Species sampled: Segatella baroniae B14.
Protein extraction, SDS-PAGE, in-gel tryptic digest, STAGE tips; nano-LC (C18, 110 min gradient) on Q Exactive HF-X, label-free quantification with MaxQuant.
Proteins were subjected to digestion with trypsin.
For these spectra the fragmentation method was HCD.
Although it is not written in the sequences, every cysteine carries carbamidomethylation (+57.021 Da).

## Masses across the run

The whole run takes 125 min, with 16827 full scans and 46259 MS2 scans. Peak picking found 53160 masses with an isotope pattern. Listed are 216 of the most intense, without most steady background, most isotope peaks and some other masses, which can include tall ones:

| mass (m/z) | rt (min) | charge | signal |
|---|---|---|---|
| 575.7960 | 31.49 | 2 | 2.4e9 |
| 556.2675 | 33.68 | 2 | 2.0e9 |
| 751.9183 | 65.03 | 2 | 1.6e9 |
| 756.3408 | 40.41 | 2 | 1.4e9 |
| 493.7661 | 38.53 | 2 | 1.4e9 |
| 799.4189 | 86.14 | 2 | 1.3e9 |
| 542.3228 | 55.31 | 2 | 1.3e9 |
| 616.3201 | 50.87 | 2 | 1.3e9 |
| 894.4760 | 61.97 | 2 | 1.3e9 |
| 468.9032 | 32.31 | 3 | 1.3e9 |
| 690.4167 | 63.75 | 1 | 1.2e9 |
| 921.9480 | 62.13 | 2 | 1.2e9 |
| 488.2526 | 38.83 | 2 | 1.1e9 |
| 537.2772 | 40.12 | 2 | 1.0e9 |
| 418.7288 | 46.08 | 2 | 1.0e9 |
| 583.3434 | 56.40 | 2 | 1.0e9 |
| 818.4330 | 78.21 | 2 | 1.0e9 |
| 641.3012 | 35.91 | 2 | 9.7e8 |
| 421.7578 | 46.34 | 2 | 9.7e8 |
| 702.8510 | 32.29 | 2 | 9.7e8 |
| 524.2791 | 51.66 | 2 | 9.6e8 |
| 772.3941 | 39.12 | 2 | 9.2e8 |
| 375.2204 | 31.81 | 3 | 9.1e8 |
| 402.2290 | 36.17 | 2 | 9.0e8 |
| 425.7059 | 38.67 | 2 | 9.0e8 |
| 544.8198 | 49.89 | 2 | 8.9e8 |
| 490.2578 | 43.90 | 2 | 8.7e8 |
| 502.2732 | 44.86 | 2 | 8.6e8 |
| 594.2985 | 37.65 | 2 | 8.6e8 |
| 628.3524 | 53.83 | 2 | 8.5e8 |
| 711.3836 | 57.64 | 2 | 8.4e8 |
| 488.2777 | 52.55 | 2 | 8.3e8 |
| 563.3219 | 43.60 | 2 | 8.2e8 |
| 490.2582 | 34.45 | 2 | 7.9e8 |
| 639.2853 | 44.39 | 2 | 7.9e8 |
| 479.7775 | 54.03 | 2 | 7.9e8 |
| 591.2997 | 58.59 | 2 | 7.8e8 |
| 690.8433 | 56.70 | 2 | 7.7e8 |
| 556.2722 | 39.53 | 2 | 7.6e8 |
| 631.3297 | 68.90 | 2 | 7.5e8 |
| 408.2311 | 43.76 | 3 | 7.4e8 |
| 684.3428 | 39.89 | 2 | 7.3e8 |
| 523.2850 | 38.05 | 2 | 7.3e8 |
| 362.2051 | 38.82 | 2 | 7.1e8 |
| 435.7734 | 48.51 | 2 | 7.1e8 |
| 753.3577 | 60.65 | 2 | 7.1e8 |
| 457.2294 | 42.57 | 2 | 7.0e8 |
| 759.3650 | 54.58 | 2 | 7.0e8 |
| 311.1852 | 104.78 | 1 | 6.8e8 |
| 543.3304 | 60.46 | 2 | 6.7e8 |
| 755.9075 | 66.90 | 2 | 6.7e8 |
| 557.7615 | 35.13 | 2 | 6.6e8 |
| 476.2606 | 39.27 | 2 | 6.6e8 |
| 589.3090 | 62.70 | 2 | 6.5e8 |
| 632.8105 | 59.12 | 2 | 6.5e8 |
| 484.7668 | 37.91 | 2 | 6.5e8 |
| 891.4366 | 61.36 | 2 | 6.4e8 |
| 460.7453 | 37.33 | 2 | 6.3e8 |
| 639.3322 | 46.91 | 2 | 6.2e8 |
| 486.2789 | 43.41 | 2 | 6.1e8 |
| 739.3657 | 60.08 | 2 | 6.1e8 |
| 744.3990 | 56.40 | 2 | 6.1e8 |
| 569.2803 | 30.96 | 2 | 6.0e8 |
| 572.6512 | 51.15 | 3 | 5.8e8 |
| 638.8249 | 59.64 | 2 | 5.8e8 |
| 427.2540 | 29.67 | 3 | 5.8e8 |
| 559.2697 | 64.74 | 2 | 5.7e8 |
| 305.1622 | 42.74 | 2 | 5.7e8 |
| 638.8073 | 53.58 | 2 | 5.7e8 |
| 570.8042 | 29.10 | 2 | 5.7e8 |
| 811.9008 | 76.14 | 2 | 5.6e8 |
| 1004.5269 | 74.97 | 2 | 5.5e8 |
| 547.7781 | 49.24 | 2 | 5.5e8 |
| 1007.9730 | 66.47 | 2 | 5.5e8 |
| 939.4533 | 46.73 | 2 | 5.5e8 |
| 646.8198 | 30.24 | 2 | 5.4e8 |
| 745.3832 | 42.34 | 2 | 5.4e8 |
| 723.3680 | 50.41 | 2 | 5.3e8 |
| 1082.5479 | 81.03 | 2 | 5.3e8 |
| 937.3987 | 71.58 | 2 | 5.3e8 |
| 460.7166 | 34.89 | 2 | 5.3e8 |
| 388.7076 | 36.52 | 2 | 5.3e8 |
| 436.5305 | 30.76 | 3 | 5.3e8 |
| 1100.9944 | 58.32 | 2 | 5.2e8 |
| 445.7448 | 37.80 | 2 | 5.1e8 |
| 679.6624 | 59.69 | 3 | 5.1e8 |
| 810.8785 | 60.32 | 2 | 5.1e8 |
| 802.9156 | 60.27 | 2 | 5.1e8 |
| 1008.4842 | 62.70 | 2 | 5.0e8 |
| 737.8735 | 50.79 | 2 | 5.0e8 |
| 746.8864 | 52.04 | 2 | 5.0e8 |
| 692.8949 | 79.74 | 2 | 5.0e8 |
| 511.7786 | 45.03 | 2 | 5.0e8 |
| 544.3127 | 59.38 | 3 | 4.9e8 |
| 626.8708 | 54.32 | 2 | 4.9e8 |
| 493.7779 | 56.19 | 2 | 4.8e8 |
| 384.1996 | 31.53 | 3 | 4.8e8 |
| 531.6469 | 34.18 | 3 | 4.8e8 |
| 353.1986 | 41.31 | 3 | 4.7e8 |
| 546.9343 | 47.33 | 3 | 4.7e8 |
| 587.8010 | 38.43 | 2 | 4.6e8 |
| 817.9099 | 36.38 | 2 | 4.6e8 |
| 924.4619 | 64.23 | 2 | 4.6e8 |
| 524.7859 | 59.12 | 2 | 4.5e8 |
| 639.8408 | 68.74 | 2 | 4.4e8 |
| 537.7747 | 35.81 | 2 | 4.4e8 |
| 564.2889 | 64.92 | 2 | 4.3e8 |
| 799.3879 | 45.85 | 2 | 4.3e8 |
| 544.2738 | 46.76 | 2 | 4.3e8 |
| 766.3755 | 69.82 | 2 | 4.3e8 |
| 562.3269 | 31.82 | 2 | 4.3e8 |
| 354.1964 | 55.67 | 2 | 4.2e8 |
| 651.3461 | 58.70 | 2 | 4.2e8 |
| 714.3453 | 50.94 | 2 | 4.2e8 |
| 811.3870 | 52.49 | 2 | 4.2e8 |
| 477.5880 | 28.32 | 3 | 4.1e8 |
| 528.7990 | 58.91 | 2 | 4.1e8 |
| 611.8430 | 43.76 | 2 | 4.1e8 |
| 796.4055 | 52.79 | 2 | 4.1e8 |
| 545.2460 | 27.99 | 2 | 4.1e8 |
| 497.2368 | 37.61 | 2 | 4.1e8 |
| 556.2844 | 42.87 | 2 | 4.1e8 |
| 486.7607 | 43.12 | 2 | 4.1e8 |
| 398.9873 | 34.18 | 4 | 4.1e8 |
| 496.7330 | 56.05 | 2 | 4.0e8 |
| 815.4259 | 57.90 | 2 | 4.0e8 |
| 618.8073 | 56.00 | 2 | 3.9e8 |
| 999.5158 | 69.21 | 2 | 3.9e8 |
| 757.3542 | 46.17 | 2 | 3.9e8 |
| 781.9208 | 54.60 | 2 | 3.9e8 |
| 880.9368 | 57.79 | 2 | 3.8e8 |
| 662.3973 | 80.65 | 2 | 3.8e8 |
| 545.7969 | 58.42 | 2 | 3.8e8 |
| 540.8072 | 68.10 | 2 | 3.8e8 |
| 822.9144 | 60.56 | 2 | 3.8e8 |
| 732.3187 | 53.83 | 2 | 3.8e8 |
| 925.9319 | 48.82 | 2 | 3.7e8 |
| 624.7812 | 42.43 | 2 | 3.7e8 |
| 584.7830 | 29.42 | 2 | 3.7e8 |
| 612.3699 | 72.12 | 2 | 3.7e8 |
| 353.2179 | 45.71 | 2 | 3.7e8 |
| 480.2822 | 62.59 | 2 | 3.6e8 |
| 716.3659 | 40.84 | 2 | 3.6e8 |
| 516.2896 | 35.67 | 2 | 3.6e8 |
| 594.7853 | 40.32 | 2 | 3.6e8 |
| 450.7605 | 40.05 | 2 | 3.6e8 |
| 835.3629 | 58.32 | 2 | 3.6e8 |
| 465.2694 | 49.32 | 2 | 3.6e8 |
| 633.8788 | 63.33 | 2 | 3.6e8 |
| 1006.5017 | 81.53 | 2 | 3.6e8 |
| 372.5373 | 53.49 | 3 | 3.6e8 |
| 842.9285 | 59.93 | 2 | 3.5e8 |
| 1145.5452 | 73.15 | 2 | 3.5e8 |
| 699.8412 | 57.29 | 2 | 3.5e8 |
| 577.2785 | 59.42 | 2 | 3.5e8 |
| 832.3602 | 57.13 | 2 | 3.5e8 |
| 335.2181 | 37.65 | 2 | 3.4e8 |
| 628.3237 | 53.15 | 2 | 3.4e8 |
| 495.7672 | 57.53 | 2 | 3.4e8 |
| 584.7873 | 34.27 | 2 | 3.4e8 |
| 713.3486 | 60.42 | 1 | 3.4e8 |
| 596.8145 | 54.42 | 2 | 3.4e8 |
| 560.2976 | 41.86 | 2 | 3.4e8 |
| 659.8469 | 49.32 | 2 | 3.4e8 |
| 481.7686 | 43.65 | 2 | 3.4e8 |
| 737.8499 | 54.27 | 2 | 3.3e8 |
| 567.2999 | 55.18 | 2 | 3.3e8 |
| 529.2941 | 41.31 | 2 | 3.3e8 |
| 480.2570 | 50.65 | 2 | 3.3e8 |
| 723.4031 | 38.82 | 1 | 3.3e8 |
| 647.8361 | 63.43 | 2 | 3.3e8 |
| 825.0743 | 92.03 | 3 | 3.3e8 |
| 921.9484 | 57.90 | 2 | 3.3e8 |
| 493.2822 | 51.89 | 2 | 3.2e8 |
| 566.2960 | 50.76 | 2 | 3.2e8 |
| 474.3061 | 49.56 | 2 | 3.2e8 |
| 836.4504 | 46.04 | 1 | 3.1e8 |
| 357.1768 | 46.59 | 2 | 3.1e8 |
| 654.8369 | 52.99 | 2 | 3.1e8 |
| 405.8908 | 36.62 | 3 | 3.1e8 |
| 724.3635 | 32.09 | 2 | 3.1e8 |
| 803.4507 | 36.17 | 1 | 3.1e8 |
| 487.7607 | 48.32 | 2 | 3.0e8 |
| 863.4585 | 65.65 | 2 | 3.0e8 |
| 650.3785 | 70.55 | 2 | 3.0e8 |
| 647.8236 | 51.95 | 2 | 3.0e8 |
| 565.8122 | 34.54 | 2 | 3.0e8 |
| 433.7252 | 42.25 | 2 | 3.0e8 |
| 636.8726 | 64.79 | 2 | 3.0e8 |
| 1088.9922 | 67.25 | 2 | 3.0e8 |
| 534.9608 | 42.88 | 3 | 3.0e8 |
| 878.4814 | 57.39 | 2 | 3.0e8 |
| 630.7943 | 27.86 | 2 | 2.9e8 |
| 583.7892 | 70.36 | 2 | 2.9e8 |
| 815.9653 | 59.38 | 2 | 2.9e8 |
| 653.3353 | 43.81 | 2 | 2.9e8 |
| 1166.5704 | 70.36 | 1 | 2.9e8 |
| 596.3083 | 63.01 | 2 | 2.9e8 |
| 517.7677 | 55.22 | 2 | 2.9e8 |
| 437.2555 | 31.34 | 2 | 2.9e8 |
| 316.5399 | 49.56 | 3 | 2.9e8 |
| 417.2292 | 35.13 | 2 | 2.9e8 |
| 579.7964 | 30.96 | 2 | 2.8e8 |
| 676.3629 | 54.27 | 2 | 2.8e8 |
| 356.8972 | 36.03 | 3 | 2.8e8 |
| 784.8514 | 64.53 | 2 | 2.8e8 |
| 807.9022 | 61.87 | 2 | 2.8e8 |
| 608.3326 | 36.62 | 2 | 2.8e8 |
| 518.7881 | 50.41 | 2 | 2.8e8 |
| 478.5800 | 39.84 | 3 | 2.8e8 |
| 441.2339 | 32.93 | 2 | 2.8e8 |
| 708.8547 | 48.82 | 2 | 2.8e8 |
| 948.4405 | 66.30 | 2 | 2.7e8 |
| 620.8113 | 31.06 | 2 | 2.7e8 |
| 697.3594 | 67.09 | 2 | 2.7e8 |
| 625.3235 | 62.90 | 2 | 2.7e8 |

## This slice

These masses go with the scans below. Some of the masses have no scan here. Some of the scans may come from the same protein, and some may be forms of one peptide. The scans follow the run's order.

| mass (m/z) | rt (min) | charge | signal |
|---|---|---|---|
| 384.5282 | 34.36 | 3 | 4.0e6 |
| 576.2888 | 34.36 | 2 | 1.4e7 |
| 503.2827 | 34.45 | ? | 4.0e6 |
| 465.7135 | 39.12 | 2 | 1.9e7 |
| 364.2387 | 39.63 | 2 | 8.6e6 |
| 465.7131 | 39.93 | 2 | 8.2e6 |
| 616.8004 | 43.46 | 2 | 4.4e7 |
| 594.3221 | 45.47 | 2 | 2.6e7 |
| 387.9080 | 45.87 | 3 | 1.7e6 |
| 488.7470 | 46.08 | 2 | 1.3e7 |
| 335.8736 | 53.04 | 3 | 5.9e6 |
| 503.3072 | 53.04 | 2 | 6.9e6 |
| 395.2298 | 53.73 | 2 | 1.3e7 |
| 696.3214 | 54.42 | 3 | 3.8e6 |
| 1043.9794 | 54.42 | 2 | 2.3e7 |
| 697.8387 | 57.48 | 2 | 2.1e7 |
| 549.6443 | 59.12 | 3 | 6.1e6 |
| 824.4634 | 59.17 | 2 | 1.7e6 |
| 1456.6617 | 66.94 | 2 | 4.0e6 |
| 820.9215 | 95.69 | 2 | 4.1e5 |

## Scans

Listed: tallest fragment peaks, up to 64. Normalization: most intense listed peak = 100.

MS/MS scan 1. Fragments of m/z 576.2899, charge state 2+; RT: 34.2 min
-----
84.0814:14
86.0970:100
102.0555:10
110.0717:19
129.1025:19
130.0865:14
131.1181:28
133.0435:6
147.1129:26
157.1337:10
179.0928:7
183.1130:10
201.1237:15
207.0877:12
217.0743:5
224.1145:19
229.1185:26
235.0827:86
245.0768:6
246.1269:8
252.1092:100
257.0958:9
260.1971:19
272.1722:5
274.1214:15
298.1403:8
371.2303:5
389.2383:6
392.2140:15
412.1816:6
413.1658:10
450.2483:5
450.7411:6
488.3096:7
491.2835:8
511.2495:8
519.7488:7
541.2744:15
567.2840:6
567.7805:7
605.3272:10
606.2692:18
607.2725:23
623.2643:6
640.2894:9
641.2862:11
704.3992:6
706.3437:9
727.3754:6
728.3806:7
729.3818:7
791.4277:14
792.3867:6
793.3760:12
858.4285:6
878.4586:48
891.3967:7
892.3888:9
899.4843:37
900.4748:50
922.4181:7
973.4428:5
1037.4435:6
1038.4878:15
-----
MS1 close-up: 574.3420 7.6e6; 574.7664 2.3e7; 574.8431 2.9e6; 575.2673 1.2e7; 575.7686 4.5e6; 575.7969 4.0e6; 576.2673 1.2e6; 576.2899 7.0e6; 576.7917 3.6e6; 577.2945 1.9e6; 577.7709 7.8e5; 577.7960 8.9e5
Sequences that fit:
* ICSSVNVGSTK (confidence 99%)
Source protein: UPF0210 protein PBR_1955 (PBR_1955, D8DWC5, Segatella baroniae)
Marked peaks: {"84.0814": "imm K-NH3", "86.0970": "imm L/I", "129.1025": "y1-H2O", "130.0865": "y1-NH3", "133.0435": "imm C(cam)", "147.1129": "y1", "246.1269": "a2", "274.1214": "b2", "392.2140": "y4", "491.2835": "y5", "519.7488": "y10 2+", "567.2840": "parent-H2O 2+", "567.7805": "parent-NH3 2+", "605.3272": "y6", "704.3992": "y7", "791.4277": "y8", "878.4586": "y9", "1038.4878": "y10"}
Further peaks fit a co-eluting peptide: NHPEANVEIK/2 at m/z 575.80, with b2 252.1092, y2 260.1971, y3 389.2383, y4 488.3096, b8 891.3967, y8 899.4843

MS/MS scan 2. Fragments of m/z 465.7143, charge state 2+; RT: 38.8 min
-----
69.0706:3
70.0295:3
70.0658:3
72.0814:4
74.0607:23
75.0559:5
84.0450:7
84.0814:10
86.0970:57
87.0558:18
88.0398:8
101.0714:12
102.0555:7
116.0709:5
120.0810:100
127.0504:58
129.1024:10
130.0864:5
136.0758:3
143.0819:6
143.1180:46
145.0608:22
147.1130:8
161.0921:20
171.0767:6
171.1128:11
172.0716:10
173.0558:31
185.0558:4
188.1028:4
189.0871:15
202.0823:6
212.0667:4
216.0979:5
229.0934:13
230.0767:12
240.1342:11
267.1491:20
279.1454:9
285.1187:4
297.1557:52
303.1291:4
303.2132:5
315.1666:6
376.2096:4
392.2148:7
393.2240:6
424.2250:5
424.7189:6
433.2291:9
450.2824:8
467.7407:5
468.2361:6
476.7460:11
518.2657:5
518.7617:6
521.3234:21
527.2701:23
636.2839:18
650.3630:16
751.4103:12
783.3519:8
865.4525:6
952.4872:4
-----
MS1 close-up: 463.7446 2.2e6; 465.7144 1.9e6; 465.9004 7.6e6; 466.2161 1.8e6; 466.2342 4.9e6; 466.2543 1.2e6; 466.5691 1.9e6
Sequences that fit:
* FFDESGTK (confidence 99%)
Source protein: Putative fibronectin, type III domain protein (PBR_0604, D8DZJ8, Segatella baroniae)
Marked peaks: {"74.0607": "imm T", "84.0450": "imm E-H2O", "84.0814": "imm K-NH3", "88.0398": "imm D", "102.0555": "imm E", "120.0810": "imm F", "129.1024": "y1-H2O", "130.0864": "y1-NH3", "147.1130": "y1", "267.1491": "a2", "392.2148": "y4", "636.2839": "y6", "783.3519": "y7"}
Further peaks fit a co-eluting peptide: GDGITSNTEAFRK/3 at m/z 465.90, with b2 173.0558, b3 230.0767, y2 303.2132, y3 450.2824, y4 521.3234, y5 650.3630, y6 751.4103, y7 865.4525, y8 952.4872

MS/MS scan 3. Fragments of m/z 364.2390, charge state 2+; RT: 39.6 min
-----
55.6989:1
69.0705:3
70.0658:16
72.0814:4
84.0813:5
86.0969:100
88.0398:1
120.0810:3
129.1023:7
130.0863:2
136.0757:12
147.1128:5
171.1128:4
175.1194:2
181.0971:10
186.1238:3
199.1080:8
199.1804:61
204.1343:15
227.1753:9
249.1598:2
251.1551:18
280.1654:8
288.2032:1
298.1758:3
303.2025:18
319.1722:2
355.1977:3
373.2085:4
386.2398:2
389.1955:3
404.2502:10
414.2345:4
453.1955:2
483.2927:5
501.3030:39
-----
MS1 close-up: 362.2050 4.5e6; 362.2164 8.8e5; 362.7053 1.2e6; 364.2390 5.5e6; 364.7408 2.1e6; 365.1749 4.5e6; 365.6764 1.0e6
Sequences that fit:
* IIPTVGK (confidence 99%)
Source protein: UPF0210 protein PBR_1955 (PBR_1955, D8DWC5, Segatella baroniae)
Marked peaks: {"70.0658": "imm P", "72.0814": "imm V", "84.0813": "imm K-NH3", "86.0969": "imm L/I", "129.1023": "y1-H2O", "130.0863": "y1-NH3", "147.1128": "y1", "171.1128": "internal PT-CO", "181.0971": "internal PT-H2O", "186.1238": "y2-H2O", "199.1080": "internal PT", "199.1804": "a2", "204.1343": "y2", "227.1753": "b2", "251.1551": "y5 2+", "280.1654": "internal PTV-H2O", "298.1758": "internal PTV", "303.2025": "y3", "355.1977": "internal PTVG", "386.2398": "y4-H2O", "404.2502": "y4", "483.2927": "y5-H2O", "501.3030": "y5"}

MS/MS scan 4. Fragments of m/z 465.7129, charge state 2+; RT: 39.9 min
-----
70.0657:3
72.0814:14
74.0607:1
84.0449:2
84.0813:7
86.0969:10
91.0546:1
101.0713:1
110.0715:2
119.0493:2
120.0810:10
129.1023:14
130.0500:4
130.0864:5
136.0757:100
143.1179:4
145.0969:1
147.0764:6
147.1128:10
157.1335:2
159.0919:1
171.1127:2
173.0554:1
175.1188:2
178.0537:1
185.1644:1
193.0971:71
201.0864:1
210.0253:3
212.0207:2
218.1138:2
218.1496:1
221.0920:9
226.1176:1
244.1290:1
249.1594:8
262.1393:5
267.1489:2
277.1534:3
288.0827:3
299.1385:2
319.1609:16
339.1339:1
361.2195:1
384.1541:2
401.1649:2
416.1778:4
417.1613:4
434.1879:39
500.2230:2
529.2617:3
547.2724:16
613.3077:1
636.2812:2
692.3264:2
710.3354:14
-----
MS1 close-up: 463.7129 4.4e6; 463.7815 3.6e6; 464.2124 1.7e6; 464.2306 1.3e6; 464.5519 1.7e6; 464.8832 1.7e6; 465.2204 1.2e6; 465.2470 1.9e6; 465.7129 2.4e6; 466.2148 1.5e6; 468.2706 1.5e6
Sequences that fit:
* FFDESGTK (confidence 90%)
Source protein: Putative fibronectin, type III domain protein (PBR_0604, D8DZJ8, Segatella baroniae)
Marked peaks: {"74.0607": "imm T", "84.0449": "imm E-H2O", "84.0813": "imm K-NH3", "120.0810": "imm F", "129.1023": "y1-H2O", "130.0864": "y1-NH3", "147.1128": "y1", "267.1489": "a2", "636.2812": "y6"}

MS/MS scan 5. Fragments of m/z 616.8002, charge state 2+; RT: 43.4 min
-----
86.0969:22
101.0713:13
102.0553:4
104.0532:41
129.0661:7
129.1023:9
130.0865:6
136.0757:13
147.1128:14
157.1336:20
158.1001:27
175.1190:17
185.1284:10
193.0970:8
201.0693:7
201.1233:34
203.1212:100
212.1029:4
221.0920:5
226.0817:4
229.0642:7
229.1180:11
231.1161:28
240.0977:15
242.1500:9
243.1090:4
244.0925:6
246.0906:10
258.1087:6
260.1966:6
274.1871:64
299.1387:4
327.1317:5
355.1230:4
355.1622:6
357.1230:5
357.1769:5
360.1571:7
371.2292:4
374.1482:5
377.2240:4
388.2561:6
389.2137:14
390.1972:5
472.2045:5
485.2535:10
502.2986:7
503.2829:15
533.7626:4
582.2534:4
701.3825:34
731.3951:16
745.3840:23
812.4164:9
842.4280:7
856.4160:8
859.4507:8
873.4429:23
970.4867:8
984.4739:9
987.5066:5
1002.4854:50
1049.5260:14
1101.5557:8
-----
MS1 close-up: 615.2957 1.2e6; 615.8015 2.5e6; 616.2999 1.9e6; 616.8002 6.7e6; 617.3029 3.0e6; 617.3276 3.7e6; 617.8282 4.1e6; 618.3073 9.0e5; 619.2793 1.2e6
Sequences that fit:
* MVEQENLDVR (confidence 99%)
Source protein: UPF0210 protein PBR_1955 (PBR_1955, D8DWC5, Segatella baroniae)
Marked peaks: {"86.0969": "imm L/I", "101.0713": "imm Q", "102.0553": "imm E", "104.0532": "imm M", "175.1190": "y1", "201.1233": "internal VE-CO", "203.1212": "a2", "226.0817": "internal EN-H2O", "229.1180": "internal VE", "231.1161": "b2", "240.0977": "internal EQ-H2O", "244.0925": "internal EN", "258.1087": "internal EQ", "274.1871": "y2", "357.1769": "internal VEQ", "360.1571": "b3", "389.2137": "y3", "472.2045": "internal ENLD", "502.2986": "y4", "745.3840": "y6", "856.4160": "y7-NH3", "873.4429": "y7", "984.4739": "y8-H2O", "1002.4854": "y8", "1101.5557": "y9"}
Further peaks fit a co-eluting peptide: MNQQDLDQIK/2 at m/z 616.80, with y1 147.1128, b2 246.0906, y2 260.1966, b3 374.1482, y3 388.2561, y4 503.2829, y6 731.3951, y7 859.4507, y8 987.5066

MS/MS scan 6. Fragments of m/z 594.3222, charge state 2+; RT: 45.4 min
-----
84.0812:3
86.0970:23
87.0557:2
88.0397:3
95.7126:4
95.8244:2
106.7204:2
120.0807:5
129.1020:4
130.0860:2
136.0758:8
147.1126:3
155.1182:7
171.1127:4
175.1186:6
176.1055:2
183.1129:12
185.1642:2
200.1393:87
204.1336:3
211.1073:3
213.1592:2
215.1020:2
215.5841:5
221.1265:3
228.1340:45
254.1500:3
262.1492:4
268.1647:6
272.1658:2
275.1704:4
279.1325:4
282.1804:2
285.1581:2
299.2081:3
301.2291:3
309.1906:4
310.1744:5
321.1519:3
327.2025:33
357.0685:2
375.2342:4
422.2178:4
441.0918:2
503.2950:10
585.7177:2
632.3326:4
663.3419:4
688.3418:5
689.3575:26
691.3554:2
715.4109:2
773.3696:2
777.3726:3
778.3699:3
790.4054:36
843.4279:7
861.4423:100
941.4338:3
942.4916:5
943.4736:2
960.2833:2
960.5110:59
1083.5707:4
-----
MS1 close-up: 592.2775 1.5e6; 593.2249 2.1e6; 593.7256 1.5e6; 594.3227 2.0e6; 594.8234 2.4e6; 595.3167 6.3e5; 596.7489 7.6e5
Sequences that fit:
* NLVATGEQISR (confidence 99%)
Source protein: UPF0210 protein PBR_1955 (PBR_1955, D8DWC5, Segatella baroniae)
Marked peaks: {"86.0970": "imm L/I", "87.0557": "a1", "171.1127": "internal VA", "175.1186": "y1", "185.1642": "internal LV-CO", "200.1393": "a2", "211.1073": "b2-NH3", "213.1592": "internal LV", "228.1340": "b2", "262.1492": "y2", "299.2081": "a3", "309.1906": "b3-H2O", "310.1744": "b3-NH3", "327.2025": "b3", "375.2342": "y3", "422.2178": "y8-H2O 2+", "503.2950": "y4", "632.3326": "y5", "689.3575": "y6", "790.4054": "y7", "843.4279": "y8-H2O", "861.4423": "y8", "942.4916": "y9-H2O", "960.5110": "y9"}

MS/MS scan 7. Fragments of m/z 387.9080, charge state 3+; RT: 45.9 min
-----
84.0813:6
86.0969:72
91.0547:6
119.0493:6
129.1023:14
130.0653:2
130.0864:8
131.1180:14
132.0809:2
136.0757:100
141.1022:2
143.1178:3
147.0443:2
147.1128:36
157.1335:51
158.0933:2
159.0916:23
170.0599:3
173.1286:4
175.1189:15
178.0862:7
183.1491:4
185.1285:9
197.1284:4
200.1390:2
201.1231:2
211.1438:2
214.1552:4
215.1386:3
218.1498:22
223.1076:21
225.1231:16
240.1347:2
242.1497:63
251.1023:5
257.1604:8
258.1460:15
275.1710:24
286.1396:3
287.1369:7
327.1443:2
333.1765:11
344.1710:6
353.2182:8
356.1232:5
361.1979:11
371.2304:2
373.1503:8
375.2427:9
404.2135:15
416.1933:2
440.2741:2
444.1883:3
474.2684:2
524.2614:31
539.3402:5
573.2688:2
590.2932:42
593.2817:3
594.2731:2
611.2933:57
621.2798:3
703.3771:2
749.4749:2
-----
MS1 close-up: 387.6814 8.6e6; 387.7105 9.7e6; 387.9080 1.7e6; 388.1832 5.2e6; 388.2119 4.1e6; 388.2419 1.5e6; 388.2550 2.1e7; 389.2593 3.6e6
Sequences that fit:
* EIGIPIVHKR (confidence 90%)
Source protein: UPF0210 protein PBR_1955 (PBR_1955, D8DWC5, Segatella baroniae)
Marked peaks: {"84.0813": "imm K-NH3", "86.0969": "imm L/I", "158.0933": "y1-NH3", "175.1189": "y1", "215.1386": "a2", "225.1231": "b2-H2O", "375.2427": "y6 2+", "440.2741": "y3", "539.3402": "y4", "749.4749": "y6"}
Further peaks fit a co-eluting peptide: ALWADAK/2 at m/z 387.71, with y1 147.1128, b2 185.1285, y2 218.1498, y3 333.1765, y4 404.2135, y5 590.2932, y6 703.3771

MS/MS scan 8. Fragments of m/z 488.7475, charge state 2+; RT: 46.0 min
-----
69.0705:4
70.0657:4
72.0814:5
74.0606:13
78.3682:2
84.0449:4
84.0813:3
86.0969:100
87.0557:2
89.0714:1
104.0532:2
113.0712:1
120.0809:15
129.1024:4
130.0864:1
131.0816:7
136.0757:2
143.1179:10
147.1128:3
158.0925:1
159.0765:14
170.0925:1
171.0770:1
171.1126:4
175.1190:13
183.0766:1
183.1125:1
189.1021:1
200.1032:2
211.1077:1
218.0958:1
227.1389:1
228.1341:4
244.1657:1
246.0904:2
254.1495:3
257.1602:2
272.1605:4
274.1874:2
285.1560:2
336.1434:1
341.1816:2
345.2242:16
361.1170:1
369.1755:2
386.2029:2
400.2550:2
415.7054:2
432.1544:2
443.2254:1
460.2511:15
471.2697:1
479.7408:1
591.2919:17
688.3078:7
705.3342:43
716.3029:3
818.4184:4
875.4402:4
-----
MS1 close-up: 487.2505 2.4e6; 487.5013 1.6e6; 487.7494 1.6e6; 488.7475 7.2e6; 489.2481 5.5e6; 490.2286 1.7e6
Sequences that fit:
* TGINMDAVR (confidence 99%)
Source protein: UPF0210 protein PBR_1955 (PBR_1955, D8DWC5, Segatella baroniae)
Marked peaks: {"72.0814": "imm V", "74.0606": "a1", "86.0969": "imm L/I", "87.0557": "imm N", "104.0532": "imm M", "131.0816": "a2", "143.1179": "internal GI-CO", "158.0925": "y1-NH3", "159.0765": "b2", "171.1126": "internal GI", "175.1190": "y1", "218.0958": "internal NM-CO", "228.1341": "internal IN", "244.1657": "a3", "246.0904": "internal NM", "254.1495": "b3-H2O", "257.1602": "y2-NH3", "272.1605": "b3", "274.1874": "y2", "285.1560": "internal GIN", "345.2242": "y3", "361.1170": "internal NMD", "369.1755": "b4-NH3", "386.2029": "b4", "432.1544": "internal NMDA", "443.2254": "y4-NH3", "460.2511": "y4", "479.7408": "parent-H2O 2+", "591.2919": "y5", "688.3078": "y6-NH3", "705.3342": "y6", "818.4184": "y7", "875.4402": "y8"}

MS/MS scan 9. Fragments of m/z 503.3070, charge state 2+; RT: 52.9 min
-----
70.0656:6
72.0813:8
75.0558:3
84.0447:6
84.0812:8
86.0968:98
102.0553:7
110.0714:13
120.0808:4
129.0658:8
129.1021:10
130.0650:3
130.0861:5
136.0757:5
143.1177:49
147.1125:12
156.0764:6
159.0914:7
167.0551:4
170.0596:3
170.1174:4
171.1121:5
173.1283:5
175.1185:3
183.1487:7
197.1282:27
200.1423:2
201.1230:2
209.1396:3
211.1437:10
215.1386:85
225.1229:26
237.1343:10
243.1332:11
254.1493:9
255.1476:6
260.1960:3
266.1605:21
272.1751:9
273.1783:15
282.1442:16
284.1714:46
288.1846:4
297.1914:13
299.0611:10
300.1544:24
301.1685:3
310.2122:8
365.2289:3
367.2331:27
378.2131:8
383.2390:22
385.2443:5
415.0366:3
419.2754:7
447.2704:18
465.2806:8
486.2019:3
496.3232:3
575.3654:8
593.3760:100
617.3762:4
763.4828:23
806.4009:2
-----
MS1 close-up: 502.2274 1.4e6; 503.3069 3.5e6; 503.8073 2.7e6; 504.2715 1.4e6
Compared with scan 7, the neutral mass is about 156.10 Da lighter. Shifted by that mass, divided by the ion's charge: that scan's y3 to 284.1714 (y2 here), y4 to 383.2390 (y3 here), y6 to 593.3760 (y5 here), y6 2+ to 297.1914 (y5 2+ here).
Sequences that fit:
* EIGIPIVHK (confidence 99%)
Source protein: UPF0210 protein PBR_1955 (PBR_1955, D8DWC5, Segatella baroniae)
Marked peaks: {"70.0656": "imm P", "72.0813": "imm V", "84.0447": "imm E-H2O", "84.0812": "imm K-NH3", "86.0968": "imm L/I", "102.0553": "a1", "110.0714": "imm H", "129.1021": "y1-H2O", "130.0861": "y1-NH3", "143.1177": "internal IG-CO", "147.1125": "y1", "171.1121": "internal IG", "183.1487": "internal IP-CO", "209.1396": "internal VH-CO", "211.1437": "internal IP", "215.1386": "a2", "225.1229": "b2-H2O", "237.1343": "internal VH", "243.1332": "b2", "266.1605": "y2-H2O", "282.1442": "b3-H2O", "284.1714": "y2", "297.1914": "y5 2+", "300.1544": "b3", "310.2122": "internal PIV", "365.2289": "y3-H2O", "383.2390": "y3", "447.2704": "internal PIVH", "496.3232": "y4", "593.3760": "y5", "763.4828": "y7"}

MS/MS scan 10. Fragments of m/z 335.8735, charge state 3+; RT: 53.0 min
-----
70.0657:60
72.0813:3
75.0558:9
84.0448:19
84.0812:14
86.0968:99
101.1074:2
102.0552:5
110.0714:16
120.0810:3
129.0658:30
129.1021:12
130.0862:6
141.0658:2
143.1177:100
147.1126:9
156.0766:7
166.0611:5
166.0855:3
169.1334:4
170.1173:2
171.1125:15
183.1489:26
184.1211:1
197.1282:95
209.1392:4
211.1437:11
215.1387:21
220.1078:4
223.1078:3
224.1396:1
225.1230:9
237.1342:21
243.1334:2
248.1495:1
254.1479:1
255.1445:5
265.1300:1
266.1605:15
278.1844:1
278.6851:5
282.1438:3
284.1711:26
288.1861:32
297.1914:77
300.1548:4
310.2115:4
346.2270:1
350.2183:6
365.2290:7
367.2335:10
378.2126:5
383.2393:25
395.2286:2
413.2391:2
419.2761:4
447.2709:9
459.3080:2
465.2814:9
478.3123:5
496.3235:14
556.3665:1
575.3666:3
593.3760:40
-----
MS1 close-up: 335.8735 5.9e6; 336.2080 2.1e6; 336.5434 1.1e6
Same neutral mass as scan 9, at another charge and at about the same time. Shared peaks include scan 9's b2, b3, y1, y2, y3, y4, y5 and y5 2+.
Sequences that fit:
* EIGIPIVHK (confidence 99%)
Source protein: UPF0210 protein PBR_1955 (PBR_1955, D8DWC5, Segatella baroniae)
Marked peaks: {"70.0657": "imm P", "72.0813": "imm V", "84.0448": "imm E-H2O", "84.0812": "imm K-NH3", "86.0968": "imm L/I", "101.1074": "imm K", "102.0552": "a1", "110.0714": "imm H", "129.1021": "y1-H2O", "130.0862": "y1-NH3", "143.1177": "internal IG-CO", "147.1126": "y1", "171.1125": "internal IG", "183.1489": "internal IP-CO", "209.1392": "internal VH-CO", "211.1437": "internal IP", "215.1387": "a2", "225.1230": "b2-H2O", "237.1342": "internal VH", "243.1334": "b2", "266.1605": "y2-H2O", "282.1438": "b3-H2O", "284.1711": "y2", "297.1914": "y5 2+", "300.1548": "b3", "310.2115": "internal PIV", "350.2183": "internal IVH", "365.2290": "y3-H2O", "383.2393": "y3", "395.2286": "b4-H2O", "413.2391": "b4", "447.2709": "internal PIVH", "478.3123": "y4-H2O", "496.3235": "y4", "593.3760": "y5"}

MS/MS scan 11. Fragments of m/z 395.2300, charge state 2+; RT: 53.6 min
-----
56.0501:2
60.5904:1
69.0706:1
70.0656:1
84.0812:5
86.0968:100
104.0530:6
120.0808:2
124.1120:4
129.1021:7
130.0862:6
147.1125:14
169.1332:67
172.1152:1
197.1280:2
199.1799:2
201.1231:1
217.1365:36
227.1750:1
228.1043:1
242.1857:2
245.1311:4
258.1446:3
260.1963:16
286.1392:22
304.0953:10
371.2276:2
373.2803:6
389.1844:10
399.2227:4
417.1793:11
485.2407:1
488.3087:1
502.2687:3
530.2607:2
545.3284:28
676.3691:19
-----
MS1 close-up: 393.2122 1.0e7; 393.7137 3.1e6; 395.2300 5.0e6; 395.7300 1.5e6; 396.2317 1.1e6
Sequences that fit:
* LMGDIIK (confidence 99%)
Source protein: UPF0210 protein PBR_1955 (PBR_1955, D8DWC5, Segatella baroniae)
Marked peaks: {"84.0812": "imm K-NH3", "86.0968": "imm L/I", "104.0530": "imm M", "129.1021": "y1-H2O", "130.0862": "y1-NH3", "147.1125": "y1", "199.1799": "internal II-CO", "217.1365": "a2", "227.1750": "internal II", "242.1857": "y2-H2O", "245.1311": "b2", "260.1963": "y2", "286.1392": "internal GDI", "304.0953": "internal MGD", "373.2803": "y3", "389.1844": "a4", "399.2227": "internal GDII", "417.1793": "b4", "488.3087": "y4", "502.2687": "a5", "530.2607": "b5", "545.3284": "y5", "676.3691": "y6"}

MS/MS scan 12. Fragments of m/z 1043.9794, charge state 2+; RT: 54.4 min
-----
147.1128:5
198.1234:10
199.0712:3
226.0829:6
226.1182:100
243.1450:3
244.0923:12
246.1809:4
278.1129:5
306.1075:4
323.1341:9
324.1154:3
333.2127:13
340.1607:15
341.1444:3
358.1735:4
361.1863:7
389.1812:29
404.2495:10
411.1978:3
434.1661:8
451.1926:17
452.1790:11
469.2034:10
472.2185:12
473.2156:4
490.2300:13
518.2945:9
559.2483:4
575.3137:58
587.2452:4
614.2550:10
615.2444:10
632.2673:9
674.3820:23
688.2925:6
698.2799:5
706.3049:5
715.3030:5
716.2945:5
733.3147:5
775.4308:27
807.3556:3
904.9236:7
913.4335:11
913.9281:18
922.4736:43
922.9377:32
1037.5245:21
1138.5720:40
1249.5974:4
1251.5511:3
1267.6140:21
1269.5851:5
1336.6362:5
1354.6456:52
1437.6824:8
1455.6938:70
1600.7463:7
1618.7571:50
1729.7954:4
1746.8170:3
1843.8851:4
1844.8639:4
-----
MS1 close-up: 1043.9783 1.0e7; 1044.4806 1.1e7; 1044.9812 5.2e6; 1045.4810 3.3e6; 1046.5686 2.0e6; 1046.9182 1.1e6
Sequences that fit:
* ENPQYTSETDFTVGNASVK (confidence 99%)
Source protein: Putative fibronectin, type III domain protein (PBR_0604, D8DZJ8, Segatella baroniae)
Marked peaks: {"147.1128": "y1", "198.1234": "internal PQ-CO", "226.0829": "b2-H2O", "226.1182": "internal PQ", "244.0923": "b2", "246.1809": "y2", "323.1341": "b3-H2O", "324.1154": "b3-NH3", "333.2127": "y3", "340.1607": "internal NPQ", "341.1444": "b3", "389.1812": "internal PQY", "404.2495": "y4", "451.1926": "b4-H2O", "452.1790": "b4-NH3", "469.2034": "b4", "490.2300": "internal PQYT", "518.2945": "y5", "575.3137": "y6", "614.2550": "b5-H2O", "615.2444": "b5-NH3", "632.2673": "b5", "674.3820": "y7", "706.3049": "internal PQYTSE", "715.3030": "b6-H2O", "716.2945": "b6-NH3", "733.3147": "b6", "775.4308": "y8", "913.4335": "y17-H2O 2+", "913.9281": "y17-NH3 2+", "1037.5245": "y10", "1138.5720": "y11", "1249.5974": "y12-H2O", "1267.6140": "y12", "1336.6362": "y13-H2O", "1354.6456": "y13", "1437.6824": "y14-H2O", "1455.6938": "y14", "1600.7463": "y15-H2O", "1618.7571": "y15", "1729.7954": "y16-NH3", "1746.8170": "y16"}

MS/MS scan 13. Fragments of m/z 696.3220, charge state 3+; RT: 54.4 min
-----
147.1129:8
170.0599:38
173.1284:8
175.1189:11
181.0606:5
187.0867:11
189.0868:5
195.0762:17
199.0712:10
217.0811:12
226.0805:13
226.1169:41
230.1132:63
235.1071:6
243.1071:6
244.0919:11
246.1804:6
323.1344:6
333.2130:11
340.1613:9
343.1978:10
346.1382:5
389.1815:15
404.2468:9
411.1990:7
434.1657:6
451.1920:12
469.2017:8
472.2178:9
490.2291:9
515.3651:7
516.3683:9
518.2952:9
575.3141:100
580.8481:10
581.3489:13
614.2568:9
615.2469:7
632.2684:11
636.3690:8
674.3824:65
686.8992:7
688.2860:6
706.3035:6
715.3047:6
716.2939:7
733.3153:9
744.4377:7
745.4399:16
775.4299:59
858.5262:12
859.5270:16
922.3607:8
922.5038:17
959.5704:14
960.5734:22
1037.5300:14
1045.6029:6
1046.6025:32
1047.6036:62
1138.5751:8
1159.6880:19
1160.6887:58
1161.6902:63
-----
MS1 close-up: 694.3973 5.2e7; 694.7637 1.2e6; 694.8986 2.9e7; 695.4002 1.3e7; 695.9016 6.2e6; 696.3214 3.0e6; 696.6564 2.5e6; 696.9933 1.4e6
The same neutral mass as scan 12, in a different charge state and at about the same time. The peaks in common include that scan's y3, y4, y5, y6, y7, y8, y10 and y11.
Sequences that fit:
* ENPQYTSETDFTVGNASVK (confidence 99%)
Source protein: Putative fibronectin, type III domain protein (PBR_0604, D8DZJ8, Segatella baroniae)
Marked peaks: {"147.1129": "y1", "226.0805": "b2-H2O", "243.1071": "internal GNA", "244.0919": "b2", "246.1804": "y2", "323.1344": "b3-H2O", "333.2130": "y3", "340.1613": "internal NPQ", "389.1815": "internal PQY", "404.2468": "y4", "451.1920": "b4-H2O", "469.2017": "b4", "490.2291": "internal PQYT", "518.2952": "y5", "575.3141": "y6", "614.2568": "b5-H2O", "615.2469": "b5-NH3", "632.2684": "b5", "674.3824": "y7", "706.3035": "internal PQYTSE", "715.3047": "b6-H2O", "716.2939": "b6-NH3", "733.3153": "b6", "775.4299": "y8", "922.5038": "y9", "1037.5300": "y10", "1138.5751": "y11"}

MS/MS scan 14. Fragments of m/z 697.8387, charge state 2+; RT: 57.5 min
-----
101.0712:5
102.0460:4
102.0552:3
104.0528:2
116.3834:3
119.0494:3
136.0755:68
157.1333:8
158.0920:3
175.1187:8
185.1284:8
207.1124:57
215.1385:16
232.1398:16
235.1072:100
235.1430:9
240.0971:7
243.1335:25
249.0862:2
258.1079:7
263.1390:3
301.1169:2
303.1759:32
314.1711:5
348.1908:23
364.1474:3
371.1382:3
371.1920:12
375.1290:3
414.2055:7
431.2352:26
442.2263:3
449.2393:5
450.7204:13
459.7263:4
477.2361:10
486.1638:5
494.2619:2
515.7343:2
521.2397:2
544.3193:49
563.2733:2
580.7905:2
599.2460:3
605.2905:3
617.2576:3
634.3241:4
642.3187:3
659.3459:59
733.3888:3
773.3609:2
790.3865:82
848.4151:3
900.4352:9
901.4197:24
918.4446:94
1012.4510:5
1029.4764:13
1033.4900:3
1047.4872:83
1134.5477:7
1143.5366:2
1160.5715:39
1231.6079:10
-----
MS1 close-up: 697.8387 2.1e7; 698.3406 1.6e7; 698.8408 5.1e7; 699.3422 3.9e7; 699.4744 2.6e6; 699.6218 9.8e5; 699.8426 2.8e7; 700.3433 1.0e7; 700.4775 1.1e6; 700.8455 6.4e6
Sequences that fit:
* YALEQMDLQAGR (confidence 99%)
Source protein: UPF0210 protein PBR_1955 (PBR_1955, D8DWC5, Segatella baroniae)
Marked peaks: {"101.0712": "imm Q", "102.0552": "imm E", "104.0528": "imm M", "136.0755": "imm Y", "157.1333": "internal AL-CO", "158.0920": "y1-NH3", "175.1187": "y1", "185.1284": "internal AL", "207.1124": "a2", "215.1385": "internal LE-CO", "232.1398": "y2", "235.1072": "b2", "240.0971": "internal EQ-H2O", "243.1335": "internal LE", "258.1079": "internal EQ", "303.1759": "y3", "314.1711": "internal ALE", "348.1908": "b3", "371.1920": "internal LEQ", "414.2055": "y4-NH3", "431.2352": "y4", "442.2263": "internal ALEQ", "449.2393": "a4", "450.7204": "y8-H2O 2+", "459.7263": "y8 2+", "477.2361": "b4", "515.7343": "y9-NH3 2+", "544.3193": "y5", "580.7905": "y10 2+", "605.2905": "b5", "642.3187": "y6-NH3", "659.3459": "y6", "773.3609": "y7-NH3", "790.3865": "y7", "900.4352": "y8-H2O", "901.4197": "y8-NH3", "918.4446": "y8", "1029.4764": "y9-H2O", "1047.4872": "y9", "1143.5366": "y10-NH3", "1160.5715": "y10", "1231.6079": "y11"}

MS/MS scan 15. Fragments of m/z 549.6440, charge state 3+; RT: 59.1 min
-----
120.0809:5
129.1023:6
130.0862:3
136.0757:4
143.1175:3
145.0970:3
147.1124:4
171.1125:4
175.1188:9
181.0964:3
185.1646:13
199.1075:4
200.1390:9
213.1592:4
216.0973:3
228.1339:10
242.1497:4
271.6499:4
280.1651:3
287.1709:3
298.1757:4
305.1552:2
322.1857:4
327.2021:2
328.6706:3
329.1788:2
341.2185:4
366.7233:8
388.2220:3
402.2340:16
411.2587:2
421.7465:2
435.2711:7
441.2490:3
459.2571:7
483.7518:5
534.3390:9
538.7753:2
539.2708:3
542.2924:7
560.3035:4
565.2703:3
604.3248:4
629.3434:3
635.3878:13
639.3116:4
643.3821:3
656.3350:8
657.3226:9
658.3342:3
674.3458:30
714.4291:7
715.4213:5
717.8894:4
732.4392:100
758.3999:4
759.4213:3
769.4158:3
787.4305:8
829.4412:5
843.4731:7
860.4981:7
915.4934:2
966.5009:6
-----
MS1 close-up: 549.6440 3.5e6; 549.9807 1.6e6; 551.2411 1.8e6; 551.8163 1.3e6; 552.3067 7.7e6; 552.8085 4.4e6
Sequences that fit:
* VLNILQHADIQPGTK (confidence 99%)
Source protein: Uncharacterized protein (PBR_1396, D8DVW1, Segatella baroniae)
Marked peaks: {"129.1023": "y1-H2O", "130.0862": "y1-NH3", "147.1124": "y1", "185.1646": "a2", "213.1592": "b2", "287.1709": "y3-H2O", "327.2021": "b3", "402.2340": "y4", "483.7518": "y9 2+", "538.7753": "y10-H2O 2+", "539.2708": "y10-NH3 2+", "604.3248": "y11 2+", "643.3821": "y6", "717.8894": "y13 2+", "758.3999": "y7", "829.4412": "y8", "966.5009": "y9"}

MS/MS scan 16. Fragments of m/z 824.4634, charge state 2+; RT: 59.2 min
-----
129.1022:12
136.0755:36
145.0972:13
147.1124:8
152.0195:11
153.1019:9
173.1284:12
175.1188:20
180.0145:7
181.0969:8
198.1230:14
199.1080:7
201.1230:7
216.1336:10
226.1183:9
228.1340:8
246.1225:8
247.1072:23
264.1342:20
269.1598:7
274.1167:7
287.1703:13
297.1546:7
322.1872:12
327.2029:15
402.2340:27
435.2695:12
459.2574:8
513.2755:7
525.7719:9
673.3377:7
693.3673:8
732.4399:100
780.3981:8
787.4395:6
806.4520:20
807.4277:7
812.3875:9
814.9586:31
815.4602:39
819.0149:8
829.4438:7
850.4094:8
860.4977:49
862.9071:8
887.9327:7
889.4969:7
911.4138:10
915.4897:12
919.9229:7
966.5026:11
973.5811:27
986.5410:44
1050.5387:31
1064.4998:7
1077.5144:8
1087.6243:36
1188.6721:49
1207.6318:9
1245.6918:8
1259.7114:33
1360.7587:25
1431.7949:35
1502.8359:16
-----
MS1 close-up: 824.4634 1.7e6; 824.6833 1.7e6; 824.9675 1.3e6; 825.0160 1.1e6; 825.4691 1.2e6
Sequences that fit:
* VLNILQHADIQPGTK picked at isotope +1 (confidence 55%)
Source protein: Uncharacterized protein (PBR_1396, D8DVW1, Segatella baroniae), if the peptide is right
Marked peaks: {"129.1022": "y1-H2O", "147.1124": "y1", "287.1703": "y3-H2O", "327.2029": "b3", "402.2340": "y4", "814.9586": "parent-H2O 2+", "815.4602": "parent-NH3 2+", "829.4438": "y8", "966.5026": "y9", "986.5410": "b9-H2O", "1077.5144": "y10-NH3", "1207.6318": "y11", "1245.6918": "b11"}

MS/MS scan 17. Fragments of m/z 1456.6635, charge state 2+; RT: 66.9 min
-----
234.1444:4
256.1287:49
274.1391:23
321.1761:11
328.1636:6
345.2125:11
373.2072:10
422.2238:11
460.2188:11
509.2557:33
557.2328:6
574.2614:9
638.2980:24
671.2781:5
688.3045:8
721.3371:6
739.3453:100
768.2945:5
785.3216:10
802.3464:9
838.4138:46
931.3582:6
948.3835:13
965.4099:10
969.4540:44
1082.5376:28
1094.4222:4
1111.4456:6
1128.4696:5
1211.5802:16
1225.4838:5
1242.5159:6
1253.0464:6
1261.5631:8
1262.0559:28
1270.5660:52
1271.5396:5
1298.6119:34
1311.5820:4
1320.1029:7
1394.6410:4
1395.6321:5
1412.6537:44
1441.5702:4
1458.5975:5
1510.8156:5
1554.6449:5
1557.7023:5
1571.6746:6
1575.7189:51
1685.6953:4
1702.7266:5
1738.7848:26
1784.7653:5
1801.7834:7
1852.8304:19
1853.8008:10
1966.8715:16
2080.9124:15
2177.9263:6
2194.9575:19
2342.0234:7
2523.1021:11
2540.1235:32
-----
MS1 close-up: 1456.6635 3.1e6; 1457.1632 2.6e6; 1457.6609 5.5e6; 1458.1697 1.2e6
Sequences that fit:
* TTAVPTFNNNNYYNSELMVTESTSSK (confidence 99%)
Source protein: Putative fibronectin, type III domain protein (PBR_0604, D8DZJ8, Segatella baroniae)
Marked peaks: {"234.1444": "y2", "256.1287": "b3-H2O", "274.1391": "b3", "321.1761": "y3", "345.2125": "a4", "373.2072": "b4", "422.2238": "y4", "460.2188": "internal PTFN", "509.2557": "y5", "574.2614": "internal PTFNN", "638.2980": "y6", "688.3045": "internal PTFNNN", "721.3371": "y7-H2O", "739.3453": "y7", "838.4138": "y8", "969.4540": "y9", "1082.5376": "y10", "1211.5802": "y11", "1261.5631": "y22-H2O 2+", "1262.0559": "y22-NH3 2+", "1270.5660": "y22 2+", "1298.6119": "y12", "1311.5820": "y23-NH3 2+", "1320.1029": "y23 2+", "1394.6410": "y13-H2O", "1395.6321": "y13-NH3", "1412.6537": "y13", "1557.7023": "y14-H2O", "1575.7189": "y14", "1738.7848": "y15", "1852.8304": "y16", "1966.8715": "y17", "2080.9124": "y18", "2177.9263": "y19-NH3", "2194.9575": "y19", "2342.0234": "y20", "2523.1021": "y22-NH3", "2540.1235": "y22"}

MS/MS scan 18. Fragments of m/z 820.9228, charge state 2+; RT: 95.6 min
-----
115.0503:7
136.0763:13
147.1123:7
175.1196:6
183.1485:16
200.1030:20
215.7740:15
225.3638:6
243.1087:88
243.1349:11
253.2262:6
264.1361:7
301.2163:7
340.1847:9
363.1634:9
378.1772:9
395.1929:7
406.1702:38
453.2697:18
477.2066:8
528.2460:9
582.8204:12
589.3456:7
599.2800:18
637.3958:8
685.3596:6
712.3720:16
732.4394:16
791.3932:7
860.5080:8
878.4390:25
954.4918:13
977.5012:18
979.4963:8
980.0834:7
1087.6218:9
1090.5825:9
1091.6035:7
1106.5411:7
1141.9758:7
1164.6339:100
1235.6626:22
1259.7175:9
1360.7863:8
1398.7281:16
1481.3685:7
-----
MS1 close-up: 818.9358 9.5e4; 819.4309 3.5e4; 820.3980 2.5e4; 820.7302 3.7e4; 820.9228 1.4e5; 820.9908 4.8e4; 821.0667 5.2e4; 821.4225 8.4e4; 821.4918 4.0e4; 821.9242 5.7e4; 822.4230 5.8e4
Sequences that fit: unknown

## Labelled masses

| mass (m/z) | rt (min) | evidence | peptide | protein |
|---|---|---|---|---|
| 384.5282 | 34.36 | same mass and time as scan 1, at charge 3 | ICSSVNVGSTK | UPF0210 protein PBR_1955 (D8DWC5) |
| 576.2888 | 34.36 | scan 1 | ICSSVNVGSTK | UPF0210 protein PBR_1955 (D8DWC5) |
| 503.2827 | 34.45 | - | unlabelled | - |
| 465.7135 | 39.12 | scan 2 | FFDESGTK | Putative fibronectin, type III domain protein (D8DZJ8) |
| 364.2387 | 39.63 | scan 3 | IIPTVGK | UPF0210 protein PBR_1955 (D8DWC5) |
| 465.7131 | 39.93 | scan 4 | FFDESGTK | Putative fibronectin, type III domain protein (D8DZJ8) |
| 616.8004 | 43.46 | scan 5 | MVEQENLDVR | UPF0210 protein PBR_1955 (D8DWC5) |
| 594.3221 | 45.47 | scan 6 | NLVATGEQISR | UPF0210 protein PBR_1955 (D8DWC5) |
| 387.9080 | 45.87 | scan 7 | EIGIPIVHKR | UPF0210 protein PBR_1955 (D8DWC5) |
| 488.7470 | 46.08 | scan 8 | TGINMDAVR | UPF0210 protein PBR_1955 (D8DWC5) |
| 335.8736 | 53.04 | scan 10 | EIGIPIVHK | UPF0210 protein PBR_1955 (D8DWC5) |
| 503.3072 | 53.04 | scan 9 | EIGIPIVHK | UPF0210 protein PBR_1955 (D8DWC5) |
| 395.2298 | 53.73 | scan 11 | LMGDIIK | UPF0210 protein PBR_1955 (D8DWC5) |
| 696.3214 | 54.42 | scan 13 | ENPQYTSETDFTVGNASVK | Putative fibronectin, type III domain protein (D8DZJ8) |
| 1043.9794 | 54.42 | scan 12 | ENPQYTSETDFTVGNASVK | Putative fibronectin, type III domain protein (D8DZJ8) |
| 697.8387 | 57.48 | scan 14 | YALEQMDLQAGR | UPF0210 protein PBR_1955 (D8DWC5) |
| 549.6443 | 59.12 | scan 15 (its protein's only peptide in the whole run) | VLNILQHADIQPGTK | Uncharacterized protein (D8DVW1) (rests on one peptide) |
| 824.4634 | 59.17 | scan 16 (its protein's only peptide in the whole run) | VLNILQHADIQPGTK picked at isotope +1 (uncertain) | Uncharacterized protein (D8DVW1), if the peptide is right (rests on one peptide) |
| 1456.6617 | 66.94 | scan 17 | TTAVPTFNNNNYYNSELMVTESTSSK | Putative fibronectin, type III domain protein (D8DZJ8) |
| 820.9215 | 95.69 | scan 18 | unlabelled | - |

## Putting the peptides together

- Scans 1, 3, 5, 6, 7, 8, 9, 10, 11 and 14: 9 peptides of UPF0210 protein PBR_1955 (PBR_1955, D8DWC5, Segatella baroniae). These scans cover residues 13-22, 55-75, 146-172, 228-239 and 418-424 of its 468 residues.
- Scans 2, 4, 12, 13 and 17: 3 peptides of Putative fibronectin, type III domain protein (PBR_0604, D8DZJ8, Segatella baroniae). These scans cover residues 453-505 of its 516 residues.